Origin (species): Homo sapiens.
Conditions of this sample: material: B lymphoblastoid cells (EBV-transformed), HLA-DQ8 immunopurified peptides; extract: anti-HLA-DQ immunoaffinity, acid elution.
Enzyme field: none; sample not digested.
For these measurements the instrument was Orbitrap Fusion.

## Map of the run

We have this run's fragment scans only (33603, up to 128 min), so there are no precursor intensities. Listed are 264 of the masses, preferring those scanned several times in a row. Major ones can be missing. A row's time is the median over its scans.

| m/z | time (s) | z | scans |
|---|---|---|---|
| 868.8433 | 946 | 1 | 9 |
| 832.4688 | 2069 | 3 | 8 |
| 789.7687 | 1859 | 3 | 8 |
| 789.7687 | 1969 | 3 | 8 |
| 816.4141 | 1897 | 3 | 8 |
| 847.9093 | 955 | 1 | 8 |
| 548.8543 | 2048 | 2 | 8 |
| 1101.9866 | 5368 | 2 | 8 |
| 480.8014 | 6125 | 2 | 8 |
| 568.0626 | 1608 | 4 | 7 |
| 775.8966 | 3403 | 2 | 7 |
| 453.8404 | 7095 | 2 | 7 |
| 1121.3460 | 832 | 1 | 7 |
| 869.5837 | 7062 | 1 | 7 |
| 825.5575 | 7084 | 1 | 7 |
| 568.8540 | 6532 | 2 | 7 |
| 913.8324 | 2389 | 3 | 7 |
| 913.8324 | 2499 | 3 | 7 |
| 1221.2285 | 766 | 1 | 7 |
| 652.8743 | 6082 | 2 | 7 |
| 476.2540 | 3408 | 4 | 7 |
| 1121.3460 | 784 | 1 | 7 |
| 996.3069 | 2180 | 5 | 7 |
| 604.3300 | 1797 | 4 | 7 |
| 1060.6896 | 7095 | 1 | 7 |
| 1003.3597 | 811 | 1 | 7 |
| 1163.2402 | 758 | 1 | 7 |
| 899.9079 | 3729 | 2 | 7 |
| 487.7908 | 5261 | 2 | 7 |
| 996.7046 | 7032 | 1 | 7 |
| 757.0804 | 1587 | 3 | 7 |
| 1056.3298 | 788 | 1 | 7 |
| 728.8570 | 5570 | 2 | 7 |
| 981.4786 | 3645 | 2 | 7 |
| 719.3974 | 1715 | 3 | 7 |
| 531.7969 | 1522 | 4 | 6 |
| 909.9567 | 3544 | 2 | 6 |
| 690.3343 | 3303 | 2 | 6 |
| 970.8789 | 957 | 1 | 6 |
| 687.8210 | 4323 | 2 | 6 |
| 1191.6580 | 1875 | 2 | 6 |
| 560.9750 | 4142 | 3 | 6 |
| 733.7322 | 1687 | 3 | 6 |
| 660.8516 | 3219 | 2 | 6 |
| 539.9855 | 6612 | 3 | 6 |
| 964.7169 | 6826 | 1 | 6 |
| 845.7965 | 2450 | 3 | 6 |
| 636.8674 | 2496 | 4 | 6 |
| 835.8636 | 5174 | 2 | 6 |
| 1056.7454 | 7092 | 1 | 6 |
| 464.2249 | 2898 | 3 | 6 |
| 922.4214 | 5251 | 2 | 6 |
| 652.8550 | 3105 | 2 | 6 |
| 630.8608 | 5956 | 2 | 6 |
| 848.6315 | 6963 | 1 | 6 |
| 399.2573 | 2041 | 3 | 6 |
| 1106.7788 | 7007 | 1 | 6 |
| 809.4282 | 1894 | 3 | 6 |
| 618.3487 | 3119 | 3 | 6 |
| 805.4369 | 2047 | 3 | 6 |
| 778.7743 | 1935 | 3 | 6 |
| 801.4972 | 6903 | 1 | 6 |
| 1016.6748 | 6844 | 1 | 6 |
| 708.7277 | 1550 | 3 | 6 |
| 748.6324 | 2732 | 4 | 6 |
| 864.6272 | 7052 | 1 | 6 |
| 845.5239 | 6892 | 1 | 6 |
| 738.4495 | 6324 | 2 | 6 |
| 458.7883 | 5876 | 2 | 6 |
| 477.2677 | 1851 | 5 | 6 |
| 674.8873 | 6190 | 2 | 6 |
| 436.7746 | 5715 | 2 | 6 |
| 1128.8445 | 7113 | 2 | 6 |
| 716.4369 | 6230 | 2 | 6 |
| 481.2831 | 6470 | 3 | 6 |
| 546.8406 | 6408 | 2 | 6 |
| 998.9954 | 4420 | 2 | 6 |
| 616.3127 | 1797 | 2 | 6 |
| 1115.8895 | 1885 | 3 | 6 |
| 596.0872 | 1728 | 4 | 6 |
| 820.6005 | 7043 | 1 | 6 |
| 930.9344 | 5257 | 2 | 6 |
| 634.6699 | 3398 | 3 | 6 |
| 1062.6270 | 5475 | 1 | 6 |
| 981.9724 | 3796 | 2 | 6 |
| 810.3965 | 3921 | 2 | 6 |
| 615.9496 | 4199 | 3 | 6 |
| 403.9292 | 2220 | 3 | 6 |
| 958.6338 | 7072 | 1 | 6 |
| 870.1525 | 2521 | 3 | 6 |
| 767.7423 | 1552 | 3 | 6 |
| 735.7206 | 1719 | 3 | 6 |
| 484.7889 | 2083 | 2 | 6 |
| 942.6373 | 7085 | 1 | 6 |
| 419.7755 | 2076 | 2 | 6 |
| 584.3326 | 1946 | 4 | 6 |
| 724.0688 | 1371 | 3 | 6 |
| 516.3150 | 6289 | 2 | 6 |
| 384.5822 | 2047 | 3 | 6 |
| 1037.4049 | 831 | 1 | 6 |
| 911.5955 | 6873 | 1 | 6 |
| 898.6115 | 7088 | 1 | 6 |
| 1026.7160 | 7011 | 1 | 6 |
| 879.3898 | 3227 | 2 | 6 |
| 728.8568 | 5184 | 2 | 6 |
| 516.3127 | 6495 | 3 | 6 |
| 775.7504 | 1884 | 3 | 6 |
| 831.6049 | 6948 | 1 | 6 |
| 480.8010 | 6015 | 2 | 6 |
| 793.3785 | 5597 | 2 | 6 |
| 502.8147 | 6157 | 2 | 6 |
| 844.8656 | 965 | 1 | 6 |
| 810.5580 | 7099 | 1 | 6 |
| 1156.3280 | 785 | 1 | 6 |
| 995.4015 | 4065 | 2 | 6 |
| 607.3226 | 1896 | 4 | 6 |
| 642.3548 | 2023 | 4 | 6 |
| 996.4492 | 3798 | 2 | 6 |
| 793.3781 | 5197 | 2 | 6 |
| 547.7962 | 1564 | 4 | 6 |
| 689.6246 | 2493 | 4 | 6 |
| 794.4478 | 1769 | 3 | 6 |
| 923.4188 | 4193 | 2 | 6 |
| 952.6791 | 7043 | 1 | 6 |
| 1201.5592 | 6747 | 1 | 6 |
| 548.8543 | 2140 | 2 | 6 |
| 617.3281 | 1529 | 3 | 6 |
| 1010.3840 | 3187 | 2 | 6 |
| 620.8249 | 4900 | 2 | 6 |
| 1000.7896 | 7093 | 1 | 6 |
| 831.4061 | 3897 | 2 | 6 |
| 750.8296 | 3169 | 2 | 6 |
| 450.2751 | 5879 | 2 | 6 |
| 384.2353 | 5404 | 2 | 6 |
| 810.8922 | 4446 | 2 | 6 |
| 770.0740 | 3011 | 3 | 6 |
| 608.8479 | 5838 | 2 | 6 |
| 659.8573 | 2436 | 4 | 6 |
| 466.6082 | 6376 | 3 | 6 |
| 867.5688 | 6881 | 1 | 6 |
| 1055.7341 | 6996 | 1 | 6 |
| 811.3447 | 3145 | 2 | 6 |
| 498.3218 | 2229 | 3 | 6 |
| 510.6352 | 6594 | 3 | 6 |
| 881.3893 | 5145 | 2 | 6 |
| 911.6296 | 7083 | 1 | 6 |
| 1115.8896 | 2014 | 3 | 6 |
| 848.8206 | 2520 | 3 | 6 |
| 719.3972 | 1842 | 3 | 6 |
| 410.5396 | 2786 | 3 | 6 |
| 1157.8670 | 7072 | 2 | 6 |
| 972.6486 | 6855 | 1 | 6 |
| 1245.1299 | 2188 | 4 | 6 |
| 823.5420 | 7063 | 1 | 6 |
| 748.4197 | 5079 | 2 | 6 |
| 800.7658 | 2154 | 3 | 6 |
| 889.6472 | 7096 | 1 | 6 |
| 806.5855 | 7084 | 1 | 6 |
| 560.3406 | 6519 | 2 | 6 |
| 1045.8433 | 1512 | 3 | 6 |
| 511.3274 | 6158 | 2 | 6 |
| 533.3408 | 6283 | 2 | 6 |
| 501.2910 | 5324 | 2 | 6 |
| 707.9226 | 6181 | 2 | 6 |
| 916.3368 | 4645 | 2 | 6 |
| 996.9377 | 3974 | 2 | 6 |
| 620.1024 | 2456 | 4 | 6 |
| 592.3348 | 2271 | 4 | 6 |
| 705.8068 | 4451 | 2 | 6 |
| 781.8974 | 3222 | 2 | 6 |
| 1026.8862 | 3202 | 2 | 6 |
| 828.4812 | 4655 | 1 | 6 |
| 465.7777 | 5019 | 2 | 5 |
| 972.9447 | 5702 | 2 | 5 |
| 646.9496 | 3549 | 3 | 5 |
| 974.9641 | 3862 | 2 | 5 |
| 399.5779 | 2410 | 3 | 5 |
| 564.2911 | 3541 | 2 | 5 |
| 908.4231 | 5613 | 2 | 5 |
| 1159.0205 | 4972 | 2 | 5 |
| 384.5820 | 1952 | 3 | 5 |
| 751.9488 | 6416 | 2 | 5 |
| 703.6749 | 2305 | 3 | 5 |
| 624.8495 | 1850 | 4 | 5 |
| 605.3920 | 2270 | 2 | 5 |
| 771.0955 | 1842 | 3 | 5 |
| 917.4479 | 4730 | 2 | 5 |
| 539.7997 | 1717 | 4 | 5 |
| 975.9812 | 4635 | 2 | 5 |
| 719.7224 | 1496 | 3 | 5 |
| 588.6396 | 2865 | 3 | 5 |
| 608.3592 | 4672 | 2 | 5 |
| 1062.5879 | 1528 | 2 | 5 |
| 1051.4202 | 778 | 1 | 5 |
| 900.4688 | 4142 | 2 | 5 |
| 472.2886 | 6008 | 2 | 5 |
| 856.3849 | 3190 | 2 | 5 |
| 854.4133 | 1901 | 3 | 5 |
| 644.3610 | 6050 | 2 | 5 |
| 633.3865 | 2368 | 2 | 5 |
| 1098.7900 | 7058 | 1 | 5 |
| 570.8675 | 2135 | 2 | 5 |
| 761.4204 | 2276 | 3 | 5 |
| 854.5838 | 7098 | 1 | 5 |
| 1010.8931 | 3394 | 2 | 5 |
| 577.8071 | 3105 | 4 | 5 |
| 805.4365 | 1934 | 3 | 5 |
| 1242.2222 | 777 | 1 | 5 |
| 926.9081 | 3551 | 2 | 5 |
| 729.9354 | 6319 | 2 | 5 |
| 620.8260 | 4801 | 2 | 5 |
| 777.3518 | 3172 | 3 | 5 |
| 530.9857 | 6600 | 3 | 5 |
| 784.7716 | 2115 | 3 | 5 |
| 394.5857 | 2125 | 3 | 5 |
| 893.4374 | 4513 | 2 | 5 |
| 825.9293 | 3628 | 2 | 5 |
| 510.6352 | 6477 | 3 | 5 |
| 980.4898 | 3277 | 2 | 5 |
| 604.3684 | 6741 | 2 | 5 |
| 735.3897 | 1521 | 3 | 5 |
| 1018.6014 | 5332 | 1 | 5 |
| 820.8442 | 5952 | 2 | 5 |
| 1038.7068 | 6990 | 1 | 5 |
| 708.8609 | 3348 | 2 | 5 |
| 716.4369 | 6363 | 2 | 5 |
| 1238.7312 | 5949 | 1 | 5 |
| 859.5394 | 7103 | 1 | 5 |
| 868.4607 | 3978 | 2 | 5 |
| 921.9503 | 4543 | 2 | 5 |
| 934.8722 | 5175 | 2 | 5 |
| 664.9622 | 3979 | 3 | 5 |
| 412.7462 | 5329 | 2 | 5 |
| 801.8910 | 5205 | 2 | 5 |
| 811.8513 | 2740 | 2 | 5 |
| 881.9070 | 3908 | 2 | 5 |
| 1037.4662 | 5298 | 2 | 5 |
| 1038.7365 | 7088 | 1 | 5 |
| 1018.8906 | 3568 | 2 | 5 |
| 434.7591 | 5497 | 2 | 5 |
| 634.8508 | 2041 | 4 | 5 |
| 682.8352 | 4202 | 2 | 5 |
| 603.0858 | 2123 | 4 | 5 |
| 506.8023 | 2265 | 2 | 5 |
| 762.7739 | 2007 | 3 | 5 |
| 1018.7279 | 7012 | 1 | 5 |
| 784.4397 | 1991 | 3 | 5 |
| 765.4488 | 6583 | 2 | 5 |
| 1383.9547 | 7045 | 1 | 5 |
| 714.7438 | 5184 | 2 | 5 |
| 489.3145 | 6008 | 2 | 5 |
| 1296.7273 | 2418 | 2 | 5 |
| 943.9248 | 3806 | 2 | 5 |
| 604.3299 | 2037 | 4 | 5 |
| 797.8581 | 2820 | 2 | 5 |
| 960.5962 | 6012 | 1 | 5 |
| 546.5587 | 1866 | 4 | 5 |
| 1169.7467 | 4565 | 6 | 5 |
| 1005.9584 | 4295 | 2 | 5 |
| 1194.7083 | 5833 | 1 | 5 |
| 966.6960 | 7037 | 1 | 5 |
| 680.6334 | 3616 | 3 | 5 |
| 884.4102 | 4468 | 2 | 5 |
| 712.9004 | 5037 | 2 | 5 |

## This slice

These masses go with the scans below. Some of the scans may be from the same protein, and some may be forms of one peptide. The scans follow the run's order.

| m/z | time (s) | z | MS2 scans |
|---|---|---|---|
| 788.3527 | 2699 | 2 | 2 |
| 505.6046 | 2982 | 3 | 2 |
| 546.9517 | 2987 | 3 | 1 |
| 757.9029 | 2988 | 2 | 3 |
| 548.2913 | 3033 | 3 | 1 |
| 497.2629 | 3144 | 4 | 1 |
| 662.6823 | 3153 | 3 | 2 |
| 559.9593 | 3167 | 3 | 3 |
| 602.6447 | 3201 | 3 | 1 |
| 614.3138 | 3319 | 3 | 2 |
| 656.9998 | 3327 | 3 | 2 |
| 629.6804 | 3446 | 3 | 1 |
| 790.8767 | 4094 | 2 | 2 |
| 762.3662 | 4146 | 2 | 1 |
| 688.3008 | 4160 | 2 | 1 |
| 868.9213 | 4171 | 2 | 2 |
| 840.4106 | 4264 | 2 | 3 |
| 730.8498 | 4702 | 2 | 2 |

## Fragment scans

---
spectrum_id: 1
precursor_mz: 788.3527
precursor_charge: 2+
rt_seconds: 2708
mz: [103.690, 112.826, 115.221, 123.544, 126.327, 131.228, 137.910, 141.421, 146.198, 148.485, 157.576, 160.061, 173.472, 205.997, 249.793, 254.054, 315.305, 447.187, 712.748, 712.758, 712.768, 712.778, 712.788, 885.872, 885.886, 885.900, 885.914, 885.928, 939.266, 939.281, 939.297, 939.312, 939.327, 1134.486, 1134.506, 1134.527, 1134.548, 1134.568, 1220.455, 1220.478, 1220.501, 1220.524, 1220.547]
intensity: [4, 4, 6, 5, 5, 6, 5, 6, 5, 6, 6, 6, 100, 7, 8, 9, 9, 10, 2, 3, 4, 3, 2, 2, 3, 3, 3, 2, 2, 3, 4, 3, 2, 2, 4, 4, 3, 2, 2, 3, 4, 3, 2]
Explained peaks: no ion series assigned
Matches: no confident match

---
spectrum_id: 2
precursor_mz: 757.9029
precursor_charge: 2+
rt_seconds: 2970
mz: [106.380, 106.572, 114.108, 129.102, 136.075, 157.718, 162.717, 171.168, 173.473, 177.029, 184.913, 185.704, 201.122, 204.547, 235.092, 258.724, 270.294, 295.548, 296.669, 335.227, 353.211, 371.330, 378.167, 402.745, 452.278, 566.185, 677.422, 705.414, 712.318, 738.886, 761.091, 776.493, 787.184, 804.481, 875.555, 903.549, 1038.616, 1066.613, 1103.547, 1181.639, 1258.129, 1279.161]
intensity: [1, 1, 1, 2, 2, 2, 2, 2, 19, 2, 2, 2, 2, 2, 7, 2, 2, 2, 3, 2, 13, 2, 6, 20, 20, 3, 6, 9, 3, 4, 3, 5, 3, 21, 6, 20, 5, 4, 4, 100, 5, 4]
Explained peaks:
y2 +TD 235.09
b7 705.41
b7++ 353.21
b8 +V 804.48
b8++ 402.75
b9 +V 903.55
b9++ 452.28
b10 +Y 1066.61
b11 +D 1181.64
a7 677.42
a9 875.56
a10 1038.62
internal VT 201.12
internal VYD 378.17
imm Y 136.08
Matches:
* RGAHGIIVVYDVTD [fairly confident]

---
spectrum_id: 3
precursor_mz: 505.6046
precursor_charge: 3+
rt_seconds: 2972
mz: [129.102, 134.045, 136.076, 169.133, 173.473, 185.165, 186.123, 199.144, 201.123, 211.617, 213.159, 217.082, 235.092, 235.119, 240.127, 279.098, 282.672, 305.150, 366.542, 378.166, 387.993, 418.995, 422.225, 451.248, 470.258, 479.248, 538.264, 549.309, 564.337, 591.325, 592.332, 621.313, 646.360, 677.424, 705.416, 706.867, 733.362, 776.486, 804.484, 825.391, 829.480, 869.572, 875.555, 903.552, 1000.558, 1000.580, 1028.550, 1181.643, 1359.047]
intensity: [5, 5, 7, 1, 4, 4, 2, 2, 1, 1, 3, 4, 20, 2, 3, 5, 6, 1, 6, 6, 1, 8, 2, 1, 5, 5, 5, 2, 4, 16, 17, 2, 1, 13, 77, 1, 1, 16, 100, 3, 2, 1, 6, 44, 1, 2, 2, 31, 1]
Same neutral mass as scan 2, at another charge and at about the same time. Shared peaks include scan 2's b7, b8, b9, b11 and y2.
Explained peaks:
y1 +D 134.05
y2 +T 235.09
b4 422.23
b4++ 211.62
b5 +G 479.25
b5++ 240.13
b6 +I 592.33
b7 +I 705.42
b8 +V 804.48
b9 +V 903.55
b11 +YD 1181.64
b11++ 591.33
y2-H2O 217.08
a6 564.34
a7 677.42
a8 776.49
a9 875.56
internal IV-CO 185.17
internal VV 199.14
internal VT 201.12
internal IV 213.16
internal YD 279.10
internal VYD 378.17
imm Y 136.08
Matches:
* RGAHGIIVVYDVTD [confident]

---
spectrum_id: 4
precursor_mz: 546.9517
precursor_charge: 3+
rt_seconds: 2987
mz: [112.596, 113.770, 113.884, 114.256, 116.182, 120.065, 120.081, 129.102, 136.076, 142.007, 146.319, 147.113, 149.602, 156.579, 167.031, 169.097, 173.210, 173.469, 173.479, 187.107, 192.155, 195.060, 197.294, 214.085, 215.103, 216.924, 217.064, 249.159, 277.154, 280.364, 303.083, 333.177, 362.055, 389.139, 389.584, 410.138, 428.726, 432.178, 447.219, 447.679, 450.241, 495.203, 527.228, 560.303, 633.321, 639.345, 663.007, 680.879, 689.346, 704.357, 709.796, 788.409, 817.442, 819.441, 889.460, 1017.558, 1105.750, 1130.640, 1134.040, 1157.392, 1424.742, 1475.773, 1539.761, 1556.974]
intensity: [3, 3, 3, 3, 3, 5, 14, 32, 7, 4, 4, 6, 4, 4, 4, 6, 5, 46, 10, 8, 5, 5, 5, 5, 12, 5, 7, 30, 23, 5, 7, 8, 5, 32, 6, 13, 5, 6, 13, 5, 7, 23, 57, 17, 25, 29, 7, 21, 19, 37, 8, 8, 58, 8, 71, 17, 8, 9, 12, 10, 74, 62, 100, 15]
Explained peaks:
y1 +K 147.11
y3 +GE 333.18
y4 +N 447.22
y5 +I 560.30
y6 +E 689.35
y7 +V 788.41
y8 +T 889.46
y9 +K 1017.56
y10 +I 1130.64
y11++ +M[Oxidation] 639.35
y12 +F 1424.74
y13 +D 1539.76
b2 +VD 215.10
y1-H2O 129.10
y12-NH3++ 704.36
y13-CH4SO 1475.77
a2 187.11
internal DFM[Oxidation] 410.14
imm F 120.08
Matches:
* VDFM[Oxidation]IKTVEINGEK [confident]

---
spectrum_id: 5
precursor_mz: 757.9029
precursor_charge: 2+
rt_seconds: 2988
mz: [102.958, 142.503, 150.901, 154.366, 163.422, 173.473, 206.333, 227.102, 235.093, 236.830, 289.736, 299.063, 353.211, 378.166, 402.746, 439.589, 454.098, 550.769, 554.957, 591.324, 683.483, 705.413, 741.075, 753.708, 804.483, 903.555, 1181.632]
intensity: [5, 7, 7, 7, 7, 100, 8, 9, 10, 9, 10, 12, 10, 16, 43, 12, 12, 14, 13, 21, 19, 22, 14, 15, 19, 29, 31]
The same precursor as scan 2 and at about the same time. Shared peaks include that scan's b7, b7++, b8, b8++, b9, b11 and y2.
Explained peaks:
y2 +TD 235.09
b7 705.41
b7++ 353.21
b8 +V 804.48
b8++ 402.75
b9 +V 903.56
b11 +YD 1181.63
b11++ 591.32
internal VYD 378.17
Matches:
* RGAHGIIVVYDVTD [fairly confident]

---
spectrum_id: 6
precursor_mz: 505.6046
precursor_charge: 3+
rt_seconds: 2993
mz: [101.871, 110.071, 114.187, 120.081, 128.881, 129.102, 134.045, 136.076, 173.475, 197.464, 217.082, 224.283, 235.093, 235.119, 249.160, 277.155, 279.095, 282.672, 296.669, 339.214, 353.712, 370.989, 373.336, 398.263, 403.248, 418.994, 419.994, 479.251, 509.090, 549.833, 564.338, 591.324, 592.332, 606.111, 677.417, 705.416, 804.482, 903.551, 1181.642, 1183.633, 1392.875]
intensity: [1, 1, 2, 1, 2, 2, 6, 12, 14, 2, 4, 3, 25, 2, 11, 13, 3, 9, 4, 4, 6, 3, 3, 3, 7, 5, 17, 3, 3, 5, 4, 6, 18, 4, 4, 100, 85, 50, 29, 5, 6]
Same precursor as scan 3 and at about the same time. Shared peaks include that scan's b6, b7, b8, b9, b11, b11++, y1 and y2.
Explained peaks:
y1 +D 134.05
y2 +T 235.09
b5 479.25
b6 +I 592.33
b6++ 296.67
b7 +I 705.42
b8 +V 804.48
b9 +V 903.55
b11 +YD 1181.64
b11++ 591.32
y2-H2O 217.08
a6 564.34
a7 677.42
internal YD 279.10
imm H 110.07
imm Y 136.08
Matches:
* RGAHGIIVVYDVTD [confident]

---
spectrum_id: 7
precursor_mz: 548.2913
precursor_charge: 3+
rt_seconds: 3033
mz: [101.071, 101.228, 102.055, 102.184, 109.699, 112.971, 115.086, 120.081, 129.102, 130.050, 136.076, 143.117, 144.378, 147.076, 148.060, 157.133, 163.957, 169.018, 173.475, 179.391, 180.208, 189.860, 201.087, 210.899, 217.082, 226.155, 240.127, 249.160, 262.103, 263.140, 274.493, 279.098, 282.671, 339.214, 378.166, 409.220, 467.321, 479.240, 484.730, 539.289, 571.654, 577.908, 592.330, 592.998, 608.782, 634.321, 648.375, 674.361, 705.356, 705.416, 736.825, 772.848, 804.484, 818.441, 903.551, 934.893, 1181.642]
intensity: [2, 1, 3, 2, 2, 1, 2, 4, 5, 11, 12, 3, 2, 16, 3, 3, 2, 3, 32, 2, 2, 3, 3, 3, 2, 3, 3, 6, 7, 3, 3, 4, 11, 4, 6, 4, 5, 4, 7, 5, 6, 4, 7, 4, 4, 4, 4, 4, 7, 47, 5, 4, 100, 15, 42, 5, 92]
Relative to scan 3, this peptide measures about 128.06 Da heavier. The peaks in common include scan 3's b5++, b6, b7, b8, b9 and b11. Shifted by that mass: scan 3's y1 to 262.10 (y2 here).
Explained peaks:
y1 +Q 147.08
y2 +D 262.10
b5++ 240.13
b6 +I 592.33
b7 +I 705.42
b8 +V 804.48
b9 +V 903.55
b11 +YD 1181.64
y1-NH3 130.05
internal TD 217.08
internal VY 263.14
internal YD 279.10
internal VYD 378.17
imm Q 101.07
imm Y 136.08
Matches:
* RGAHGIIVVYDVTDQ [confident]

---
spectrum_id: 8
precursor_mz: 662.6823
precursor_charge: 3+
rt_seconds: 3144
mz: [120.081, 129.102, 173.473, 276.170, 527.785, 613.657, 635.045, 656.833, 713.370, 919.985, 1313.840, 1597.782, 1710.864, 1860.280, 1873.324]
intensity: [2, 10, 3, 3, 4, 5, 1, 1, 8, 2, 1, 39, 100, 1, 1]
Explained peaks:
y9++ 527.79
y11++ +EE 656.83
y12++ +L 713.37
y14 +GD 1597.78
y15 +L 1710.86
y16++ +K 919.99
y16+++ 613.66
b2 +FK 276.17
imm F 120.08
Matches:
* FKLGDLEEAPERERLPS [fairly confident]

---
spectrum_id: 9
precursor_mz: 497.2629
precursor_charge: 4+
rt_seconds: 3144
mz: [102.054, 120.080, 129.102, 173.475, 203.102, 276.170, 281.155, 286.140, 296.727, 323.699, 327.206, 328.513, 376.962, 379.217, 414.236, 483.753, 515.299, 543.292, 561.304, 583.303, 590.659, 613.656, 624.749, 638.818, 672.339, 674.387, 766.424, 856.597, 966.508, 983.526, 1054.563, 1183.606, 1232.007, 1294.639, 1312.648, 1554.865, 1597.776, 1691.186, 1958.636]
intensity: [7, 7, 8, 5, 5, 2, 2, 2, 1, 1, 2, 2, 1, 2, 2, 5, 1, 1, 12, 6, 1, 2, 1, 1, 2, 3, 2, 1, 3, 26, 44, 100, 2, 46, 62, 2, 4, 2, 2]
The same neutral mass as scan 8, at another charge and at about the same time. Recurring here: that scan's b2, y14 and y16+++.
Explained peaks:
y2 +PS 203.10
y6++ 379.22
y8 +PE 983.53
y8+++ 328.51
y9 +A 1054.56
y10 +E 1183.61
y11 +E 1312.65
y14 +GDL 1597.78
y16+++ +KL 613.66
b2 +FK 276.17
b5 +LGD 561.30
b5++ 281.16
b6 +L 674.39
y8-NH3 966.51
y8-NH3++ 483.75
y10-H2O++ 583.30
y11-H2O 1294.64
b5-H2O 543.29
internal LGD 286.14
internal KLGD 414.24
imm E 102.05
imm F 120.08
Matches:
* FKLGDLEEAPERERLPS [confident]

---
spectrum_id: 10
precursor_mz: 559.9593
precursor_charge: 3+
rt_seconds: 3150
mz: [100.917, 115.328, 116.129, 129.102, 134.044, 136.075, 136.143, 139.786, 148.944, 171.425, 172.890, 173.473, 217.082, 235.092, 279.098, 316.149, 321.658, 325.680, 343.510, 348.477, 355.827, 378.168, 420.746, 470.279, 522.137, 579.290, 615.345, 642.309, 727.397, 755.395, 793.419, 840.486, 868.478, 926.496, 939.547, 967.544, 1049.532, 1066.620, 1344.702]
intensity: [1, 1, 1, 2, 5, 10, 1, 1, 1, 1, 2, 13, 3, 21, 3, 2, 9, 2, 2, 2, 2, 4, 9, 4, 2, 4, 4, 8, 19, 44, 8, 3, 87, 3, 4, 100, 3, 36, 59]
Relative to scan 3, the neutral mass is about 163.06 Da heavier. Recurring here: scan 3's y1 and y2. Moved by the same mass, divided by the ion's charge: that scan's b5 to 642.31 (b6 here), b5++ to 321.66 (b6++ here), b6 to 755.40 (b7 here), b7 to 868.48 (b8 here), b8 to 967.54 (b9 here).
Explained peaks:
y1 +D 134.04
y2 +T 235.09
b6 642.31
b6++ 321.66
b7 +I 755.40
b8 +I 868.48
b9 +V 967.54
b10 +V 1066.62
b11++ +Y 615.35
b12 +D 1344.70
y2-H2O 217.08
y3-H2O 316.15
a7 727.40
a8 840.49
a9 939.55
internal YD 279.10
internal VYD 378.17
imm Y 136.08
Matches:
* YRGAHGIIVVYDVTD [confident]

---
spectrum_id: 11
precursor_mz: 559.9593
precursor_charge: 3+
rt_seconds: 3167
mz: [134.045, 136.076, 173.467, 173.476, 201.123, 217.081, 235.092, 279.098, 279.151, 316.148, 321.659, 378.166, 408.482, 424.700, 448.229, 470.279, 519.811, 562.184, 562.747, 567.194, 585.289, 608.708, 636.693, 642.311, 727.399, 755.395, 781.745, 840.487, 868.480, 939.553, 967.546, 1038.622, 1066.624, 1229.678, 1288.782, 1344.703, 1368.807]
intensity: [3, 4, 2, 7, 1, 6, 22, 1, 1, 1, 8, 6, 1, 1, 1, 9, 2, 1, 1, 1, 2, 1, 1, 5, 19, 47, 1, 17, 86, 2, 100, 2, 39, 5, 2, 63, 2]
Same precursor as scan 10 and at about the same time. Recurring here: that scan's b6++, b7, b8, b9, b10, b12, y1 and y2.
Explained peaks:
y1 +D 134.05
y2 +T 235.09
b4 448.23
b5 +H 585.29
b6 +G 642.31
b6++ 321.66
b7 +I 755.40
b8 +I 868.48
b9 +V 967.55
b10 +V 1066.62
b11 +Y 1229.68
b12 +D 1344.70
y2-H2O 217.08
y3-H2O 316.15
a7 727.40
a8 840.49
a9 939.55
a10 1038.62
internal VT 201.12
internal YD 279.10
internal VYD 378.17
imm Y 136.08
Matches:
* YRGAHGIIVVYDVTD [confident]

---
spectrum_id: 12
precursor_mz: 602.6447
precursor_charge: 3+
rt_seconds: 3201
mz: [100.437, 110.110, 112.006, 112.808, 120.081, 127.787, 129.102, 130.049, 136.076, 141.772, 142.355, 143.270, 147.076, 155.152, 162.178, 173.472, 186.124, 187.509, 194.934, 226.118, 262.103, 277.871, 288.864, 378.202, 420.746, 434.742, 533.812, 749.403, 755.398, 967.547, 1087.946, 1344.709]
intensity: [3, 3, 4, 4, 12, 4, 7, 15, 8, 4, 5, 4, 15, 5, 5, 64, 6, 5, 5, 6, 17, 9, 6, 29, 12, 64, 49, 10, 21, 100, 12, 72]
Compared with scan 10, the neutral mass is about 128.06 Da heavier. The peaks in common include scan 10's b7, b9 and b12. Shifted by that mass: scan 10's y1 to 262.10 (y2 here).
Explained peaks:
y1 +Q 147.08
y2 +D 262.10
b7 755.40
b7++ 378.20
b8++ +I 434.74
b9 +V 967.55
b10++ +V 533.81
b12 +YD 1344.71
y1-NH3 130.05
imm Y 136.08
Matches:
* YRGAHGIIVVYDVTDQ [fairly confident]

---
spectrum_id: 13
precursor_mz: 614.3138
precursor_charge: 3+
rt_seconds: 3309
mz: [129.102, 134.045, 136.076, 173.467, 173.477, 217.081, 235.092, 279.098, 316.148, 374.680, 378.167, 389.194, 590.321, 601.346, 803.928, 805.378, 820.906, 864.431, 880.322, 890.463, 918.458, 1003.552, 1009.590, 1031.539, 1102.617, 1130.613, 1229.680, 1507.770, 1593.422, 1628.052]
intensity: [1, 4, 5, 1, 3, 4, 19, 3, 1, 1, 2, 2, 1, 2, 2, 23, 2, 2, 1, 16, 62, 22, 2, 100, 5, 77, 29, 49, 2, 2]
Compared with scan 10, this peptide measures about 163.06 Da heavier. The peaks in common include scan 10's y1 and y2. Moved by the same mass: scan 10's b6 to 805.38 (b7 here), b7 to 918.46 (b8 here), b8 to 1031.54 (b9 here), b9 to 1130.61 (b10 here), b10 to 1229.68 (b11 here).
Explained peaks:
y1 +D 134.05
y2 +T 235.09
b6++ 374.68
b7 +G 805.38
b8 +I 918.46
b9 +I 1031.54
b10 +V 1130.61
b11 +V 1229.68
b13 +YD 1507.77
b14++ +V 803.93
y2-H2O 217.08
y3-H2O 316.15
a8 890.46
a9 1003.55
a10 1102.62
internal YD 279.10
internal VYD 378.17
imm Y 136.08
Matches:
* YYRGAHGIIVVYDVTD [confident]

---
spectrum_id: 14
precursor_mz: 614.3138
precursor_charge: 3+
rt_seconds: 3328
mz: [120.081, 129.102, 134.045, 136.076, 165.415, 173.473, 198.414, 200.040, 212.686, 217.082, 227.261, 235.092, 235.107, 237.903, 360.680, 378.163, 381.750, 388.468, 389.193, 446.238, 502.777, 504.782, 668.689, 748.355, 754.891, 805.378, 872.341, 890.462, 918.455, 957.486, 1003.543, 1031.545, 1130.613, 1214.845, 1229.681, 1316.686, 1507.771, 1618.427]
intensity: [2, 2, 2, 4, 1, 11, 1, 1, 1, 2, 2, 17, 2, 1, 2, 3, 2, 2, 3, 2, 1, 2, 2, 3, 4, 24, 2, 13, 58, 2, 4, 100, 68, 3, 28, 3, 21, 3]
The same precursor as scan 13 and at about the same time. Shared peaks include scan 13's b7, b8, b9, b10, b11, b13, y1 and y2.
Explained peaks:
y1 +D 134.05
y2 +T 235.09
b6 748.36
b7 +G 805.38
b8 +I 918.46
b9 +I 1031.55
b10 +V 1130.61
b11 +V 1229.68
b13 +YD 1507.77
y2-H2O 217.08
a8 890.46
a9 1003.54
imm Y 136.08
Matches:
* YYRGAHGIIVVYDVTD [confident]

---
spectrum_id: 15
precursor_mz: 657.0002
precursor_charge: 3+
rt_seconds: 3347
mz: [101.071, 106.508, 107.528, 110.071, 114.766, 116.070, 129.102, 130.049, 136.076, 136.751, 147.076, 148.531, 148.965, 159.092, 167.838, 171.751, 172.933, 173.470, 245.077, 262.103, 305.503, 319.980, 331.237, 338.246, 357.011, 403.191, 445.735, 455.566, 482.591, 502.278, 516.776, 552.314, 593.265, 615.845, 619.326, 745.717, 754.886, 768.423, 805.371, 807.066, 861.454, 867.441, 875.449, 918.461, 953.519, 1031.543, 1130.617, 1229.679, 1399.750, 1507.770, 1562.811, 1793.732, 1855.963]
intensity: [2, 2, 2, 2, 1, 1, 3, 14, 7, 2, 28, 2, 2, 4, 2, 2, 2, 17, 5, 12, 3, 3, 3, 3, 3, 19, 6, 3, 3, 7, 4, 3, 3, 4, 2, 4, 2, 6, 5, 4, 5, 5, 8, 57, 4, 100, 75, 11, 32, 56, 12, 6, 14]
Against scan 13, the neutral mass is about 128.06 Da heavier. Shared peaks include scan 13's b7, b8, b9, b10, b11 and b13. Shifted by that mass: that scan's y1 to 262.10 (y2 here).
Explained peaks:
y1 +Q 147.08
y2 +D 262.10
b7 805.37
b7++ 403.19
b8 +I 918.46
b9 +I 1031.54
b10 +V 1130.62
b11 +V 1229.68
b13 +YD 1507.77
y1-NH3 130.05
y2-NH3 245.08
imm Q 101.07
imm H 110.07
imm Y 136.08
Matches:
* YYRGAHGIIVVYDVTDQ [confident]

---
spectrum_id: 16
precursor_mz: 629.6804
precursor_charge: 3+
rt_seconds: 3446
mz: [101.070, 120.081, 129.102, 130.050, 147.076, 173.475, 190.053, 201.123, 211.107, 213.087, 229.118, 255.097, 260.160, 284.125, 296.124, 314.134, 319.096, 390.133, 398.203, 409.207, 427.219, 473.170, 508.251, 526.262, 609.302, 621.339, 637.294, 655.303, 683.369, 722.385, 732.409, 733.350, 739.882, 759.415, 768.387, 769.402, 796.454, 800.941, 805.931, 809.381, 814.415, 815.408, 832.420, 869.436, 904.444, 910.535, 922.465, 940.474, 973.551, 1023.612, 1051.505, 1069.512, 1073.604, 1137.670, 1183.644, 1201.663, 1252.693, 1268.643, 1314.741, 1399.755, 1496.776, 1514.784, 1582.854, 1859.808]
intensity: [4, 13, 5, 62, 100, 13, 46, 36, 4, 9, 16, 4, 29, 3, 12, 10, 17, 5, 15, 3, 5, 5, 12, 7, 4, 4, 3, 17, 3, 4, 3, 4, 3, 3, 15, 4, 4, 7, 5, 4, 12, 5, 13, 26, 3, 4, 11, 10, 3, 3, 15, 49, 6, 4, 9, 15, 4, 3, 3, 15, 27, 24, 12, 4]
Explained peaks:
y1 +Q 147.08
y2 +I 260.16
b2 +EV 229.12
b6 733.35
b7 +V 832.42
b9 +KI 1073.60
b10 +Q 1201.66
b13 +PDT 1514.78
y1-NH3 130.05
b2-H2O 211.11
b10-H2O 1183.64
b13-H2O 1496.78
b14-NH3++ 805.93
a2 201.12
internal PD 213.09
internal PDT-H2O 296.12
internal PDT 314.13
internal PDTI 427.22
imm Q 101.07
imm F 120.08
Matches:
* EVFDNKVKIQPDTIIQ [confident]

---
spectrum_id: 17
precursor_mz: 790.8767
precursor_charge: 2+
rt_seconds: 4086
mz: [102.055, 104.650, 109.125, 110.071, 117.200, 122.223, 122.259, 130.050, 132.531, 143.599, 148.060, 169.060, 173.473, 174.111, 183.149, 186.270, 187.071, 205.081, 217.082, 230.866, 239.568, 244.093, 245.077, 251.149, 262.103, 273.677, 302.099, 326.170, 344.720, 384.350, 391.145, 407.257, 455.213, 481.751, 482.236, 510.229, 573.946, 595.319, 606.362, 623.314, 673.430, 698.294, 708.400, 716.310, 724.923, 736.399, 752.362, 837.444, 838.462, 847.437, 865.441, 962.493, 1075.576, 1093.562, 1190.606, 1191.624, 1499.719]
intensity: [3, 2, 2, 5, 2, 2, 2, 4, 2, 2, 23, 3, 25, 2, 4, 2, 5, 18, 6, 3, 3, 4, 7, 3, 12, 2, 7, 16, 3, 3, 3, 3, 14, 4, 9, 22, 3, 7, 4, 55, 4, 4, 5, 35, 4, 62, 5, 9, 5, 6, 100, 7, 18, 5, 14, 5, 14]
Explained peaks:
y1 +E 148.06
y2 +G 205.08
y3 +G 262.10
y4 +E 391.15
y7 +PLD 716.31
b5 510.23
b6 +L 623.31
b7 +I 736.40
b8 +E 865.44
b9 +P 962.49
b9++ 481.75
b10 +L 1075.58
b11 +D 1190.61
y1-H2O 130.05
y2-H2O 187.07
y3-H2O 244.09
y7-H2O 698.29
b8-H2O 847.44
a5 482.24
a6 595.32
a7 708.40
a8 837.44
internal DE-CO 217.08
internal DE 245.08
internal LH 251.15
internal DEG 302.10
internal PLD 326.17
internal EPLD 455.21
imm E 102.06
imm H 110.07
Matches:
* GSDLHLIEPLDEGGE [confident]

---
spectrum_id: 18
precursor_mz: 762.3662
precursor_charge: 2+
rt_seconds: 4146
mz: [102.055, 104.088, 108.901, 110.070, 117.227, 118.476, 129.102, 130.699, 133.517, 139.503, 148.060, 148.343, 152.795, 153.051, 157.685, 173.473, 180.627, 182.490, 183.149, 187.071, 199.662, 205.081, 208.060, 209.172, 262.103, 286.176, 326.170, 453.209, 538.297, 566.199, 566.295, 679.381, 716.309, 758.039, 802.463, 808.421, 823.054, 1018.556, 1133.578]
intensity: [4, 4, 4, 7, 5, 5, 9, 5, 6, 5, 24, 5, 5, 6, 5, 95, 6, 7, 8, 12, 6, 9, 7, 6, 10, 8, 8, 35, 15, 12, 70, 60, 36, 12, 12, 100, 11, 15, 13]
Relative to scan 17, the neutral mass is about 57.02 Da lighter. Recurring here: scan 17's y1, y2, y3 and y7. Moved by the same mass: scan 17's b5 to 453.21 (b4 here), b6 to 566.30 (b5 here), b7 to 679.38 (b6 here), b8 to 808.42 (b7 here), b10 to 1018.56 (b9 here).
Explained peaks:
y1 +E 148.06
y2 +G 205.08
y3 +G 262.10
y7 716.31
b4 453.21
b5 +L 566.30
b6 +I 679.38
b7 +E 808.42
b9 +PL 1018.56
b10 +D 1133.58
y2-H2O 187.07
a5 538.30
internal PLD 326.17
imm E 102.06
imm H 110.07
Matches:
* SDLHLIEPLDEGGE [confident]

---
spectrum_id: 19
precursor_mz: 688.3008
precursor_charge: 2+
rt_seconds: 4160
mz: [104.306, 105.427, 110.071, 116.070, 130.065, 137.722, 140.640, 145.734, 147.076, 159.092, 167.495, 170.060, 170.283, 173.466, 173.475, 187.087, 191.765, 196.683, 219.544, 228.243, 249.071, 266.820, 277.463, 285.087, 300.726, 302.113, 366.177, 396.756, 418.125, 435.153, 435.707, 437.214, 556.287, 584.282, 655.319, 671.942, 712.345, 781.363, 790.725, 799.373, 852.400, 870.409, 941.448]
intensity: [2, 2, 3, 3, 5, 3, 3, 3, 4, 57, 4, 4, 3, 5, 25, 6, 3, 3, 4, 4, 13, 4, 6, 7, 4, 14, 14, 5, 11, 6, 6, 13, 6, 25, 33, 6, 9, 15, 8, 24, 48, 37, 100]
Explained peaks:
y2 +DD 249.07
y3 +W 435.15
b3 +DLH 366.18
b4 +A 437.21
b5 +F 584.28
b6 +A 655.32
b7 +G 712.35
b8 +S 799.37
b9 +A 870.41
b9++ 435.71
b10 +A 941.45
b8-H2O 781.36
b9-H2O 852.40
a5 556.29
internal WD 302.11
imm H 110.07
imm W 159.09
Matches:
* DLHAFAGSAAWDD [confident]

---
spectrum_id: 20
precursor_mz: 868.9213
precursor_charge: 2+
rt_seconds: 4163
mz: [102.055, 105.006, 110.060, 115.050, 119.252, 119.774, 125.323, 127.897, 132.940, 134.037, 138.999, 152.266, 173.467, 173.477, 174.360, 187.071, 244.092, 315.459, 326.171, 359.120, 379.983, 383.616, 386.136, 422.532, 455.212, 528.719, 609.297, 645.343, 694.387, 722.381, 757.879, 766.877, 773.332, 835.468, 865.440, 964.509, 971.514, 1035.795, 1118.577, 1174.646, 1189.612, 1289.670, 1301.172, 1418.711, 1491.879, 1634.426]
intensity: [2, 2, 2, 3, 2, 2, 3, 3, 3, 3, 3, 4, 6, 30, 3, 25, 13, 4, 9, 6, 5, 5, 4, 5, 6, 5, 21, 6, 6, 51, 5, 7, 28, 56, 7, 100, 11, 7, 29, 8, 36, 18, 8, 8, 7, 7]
Explained peaks:
y8 773.33
b6 609.30
b7 +L 722.38
b8 +I 835.47
b9 +E 964.51
b11 +PL 1174.65
b12 +D 1289.67
b12++ 645.34
b13 +E 1418.71
b15++ +GG 766.88
y2-H2O 187.07
y3-H2O 244.09
b15-H2O++ 757.88
a7 694.39
internal GG 115.05
internal PLD 326.17
internal DEGG 359.12
internal EPLD 455.21
imm E 102.06
Matches:
* VGSDLHLIEPLDEGGEG [confident]

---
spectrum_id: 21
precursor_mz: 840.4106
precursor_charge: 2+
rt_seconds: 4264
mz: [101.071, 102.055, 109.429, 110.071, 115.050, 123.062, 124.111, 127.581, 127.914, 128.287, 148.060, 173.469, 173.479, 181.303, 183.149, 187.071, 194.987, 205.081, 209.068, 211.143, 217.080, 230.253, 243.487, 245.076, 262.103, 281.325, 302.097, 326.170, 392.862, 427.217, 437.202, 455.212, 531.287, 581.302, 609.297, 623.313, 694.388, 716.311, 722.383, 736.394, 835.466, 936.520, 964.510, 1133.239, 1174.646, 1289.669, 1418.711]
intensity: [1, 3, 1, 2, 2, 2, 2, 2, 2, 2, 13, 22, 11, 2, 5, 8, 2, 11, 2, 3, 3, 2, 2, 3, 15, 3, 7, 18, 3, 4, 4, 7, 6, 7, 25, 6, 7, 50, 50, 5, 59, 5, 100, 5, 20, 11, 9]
Relative to scan 20, the neutral mass is about 57.02 Da lighter. The peaks in common include that scan's b6, b7, b8, b9, b11, b12 and b13. Shifted by that mass: that scan's y8 to 716.31 (y7 here).
Explained peaks:
y1 +E 148.06
y2 +G 205.08
y3 +G 262.10
y7 716.31
b6 609.30
b7 +L 722.38
b8 +I 835.47
b9 +E 964.51
b10++ +P 531.29
b11 +L 1174.65
b12 +D 1289.67
b13 +E 1418.71
y2-H2O 187.07
a6 581.30
a7 694.39
internal GG 115.05
internal PL-CO 183.15
internal PL 211.14
internal DE-CO 217.08
internal DE 245.08
internal DEG 302.10
internal PLD 326.17
internal EPLD 455.21
imm E 102.06
imm H 110.07
Matches:
* VGSDLHLIEPLDEGGE [confident]

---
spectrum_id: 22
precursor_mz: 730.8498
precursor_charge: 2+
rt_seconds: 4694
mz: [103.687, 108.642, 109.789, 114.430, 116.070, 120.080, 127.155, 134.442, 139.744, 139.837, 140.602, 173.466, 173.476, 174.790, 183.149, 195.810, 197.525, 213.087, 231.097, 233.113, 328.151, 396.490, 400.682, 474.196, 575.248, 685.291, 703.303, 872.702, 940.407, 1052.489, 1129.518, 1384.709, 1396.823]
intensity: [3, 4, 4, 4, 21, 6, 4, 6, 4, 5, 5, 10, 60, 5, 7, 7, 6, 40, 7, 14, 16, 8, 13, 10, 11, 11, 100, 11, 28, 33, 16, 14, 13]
Explained peaks:
y2 +VD 233.11
b4 474.20
b5 +T 575.25
b6 +Q 703.30
b10 1129.52
b6-H2O 685.29
imm F 120.08
Matches:
* NPDFTQPISEVVD [fairly confident]

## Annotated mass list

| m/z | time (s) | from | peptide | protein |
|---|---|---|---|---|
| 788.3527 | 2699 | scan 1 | unknown | - |
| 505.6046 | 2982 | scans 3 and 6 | RGAHGIIVVYDVTD | RAB1A (or a close relative) |
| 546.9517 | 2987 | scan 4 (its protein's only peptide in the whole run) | VDFM[Oxidation]IKTVEINGEK | RAB30 (rests on one peptide) |
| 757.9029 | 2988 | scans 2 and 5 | RGAHGIIVVYDVTD | RAB1A (or a close relative) |
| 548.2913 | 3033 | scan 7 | RGAHGIIVVYDVTDQ | RAB1A (or a close relative) |
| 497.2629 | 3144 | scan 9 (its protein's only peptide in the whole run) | FKLGDLEEAPERERLPS | SLC20A1 (rests on one peptide) |
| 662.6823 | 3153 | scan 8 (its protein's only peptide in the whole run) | FKLGDLEEAPERERLPS | SLC20A1 (rests on one peptide) |
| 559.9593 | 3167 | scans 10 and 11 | YRGAHGIIVVYDVTD | RAB1A (or a close relative) |
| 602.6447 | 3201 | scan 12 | YRGAHGIIVVYDVTDQ | RAB1A (or a close relative) |
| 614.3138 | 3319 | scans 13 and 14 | YYRGAHGIIVVYDVTD | RAB1A (or a close relative) |
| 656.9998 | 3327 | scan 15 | YYRGAHGIIVVYDVTDQ | RAB1A (or a close relative) |
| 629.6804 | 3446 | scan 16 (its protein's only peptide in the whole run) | EVFDNKVKIQPDTIIQ | HEXA (rests on one peptide) |
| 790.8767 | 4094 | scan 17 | GSDLHLIEPLDEGGE | ADAM8 |
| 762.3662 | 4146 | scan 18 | SDLHLIEPLDEGGE | ADAM8 |
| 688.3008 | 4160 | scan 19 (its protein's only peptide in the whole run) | DLHAFAGSAAWDD | PTPRCAP (rests on one peptide) |
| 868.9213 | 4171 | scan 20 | VGSDLHLIEPLDEGGEG | ADAM8 |
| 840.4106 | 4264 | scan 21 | VGSDLHLIEPLDEGGE | ADAM8 |
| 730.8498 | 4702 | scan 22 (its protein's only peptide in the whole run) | NPDFTQPISEVVD | ACTR3 (rests on one peptide) |

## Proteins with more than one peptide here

- Scans 2, 3, 5, 6, 7, 10, 11, 12, 13, 14 and 15: 6 peptides of Ras-related protein Rab-1A (RAB1A, P62820). These scans cover residues 80-96 of its 205 residues. Each could also come from a close relative.
- Scans 17, 18, 20 and 21: 4 peptides of Disintegrin and metalloproteinase domain-containing protein 8 (ADAM8, P78325). These scans cover residues 133-149 of its 824 residues.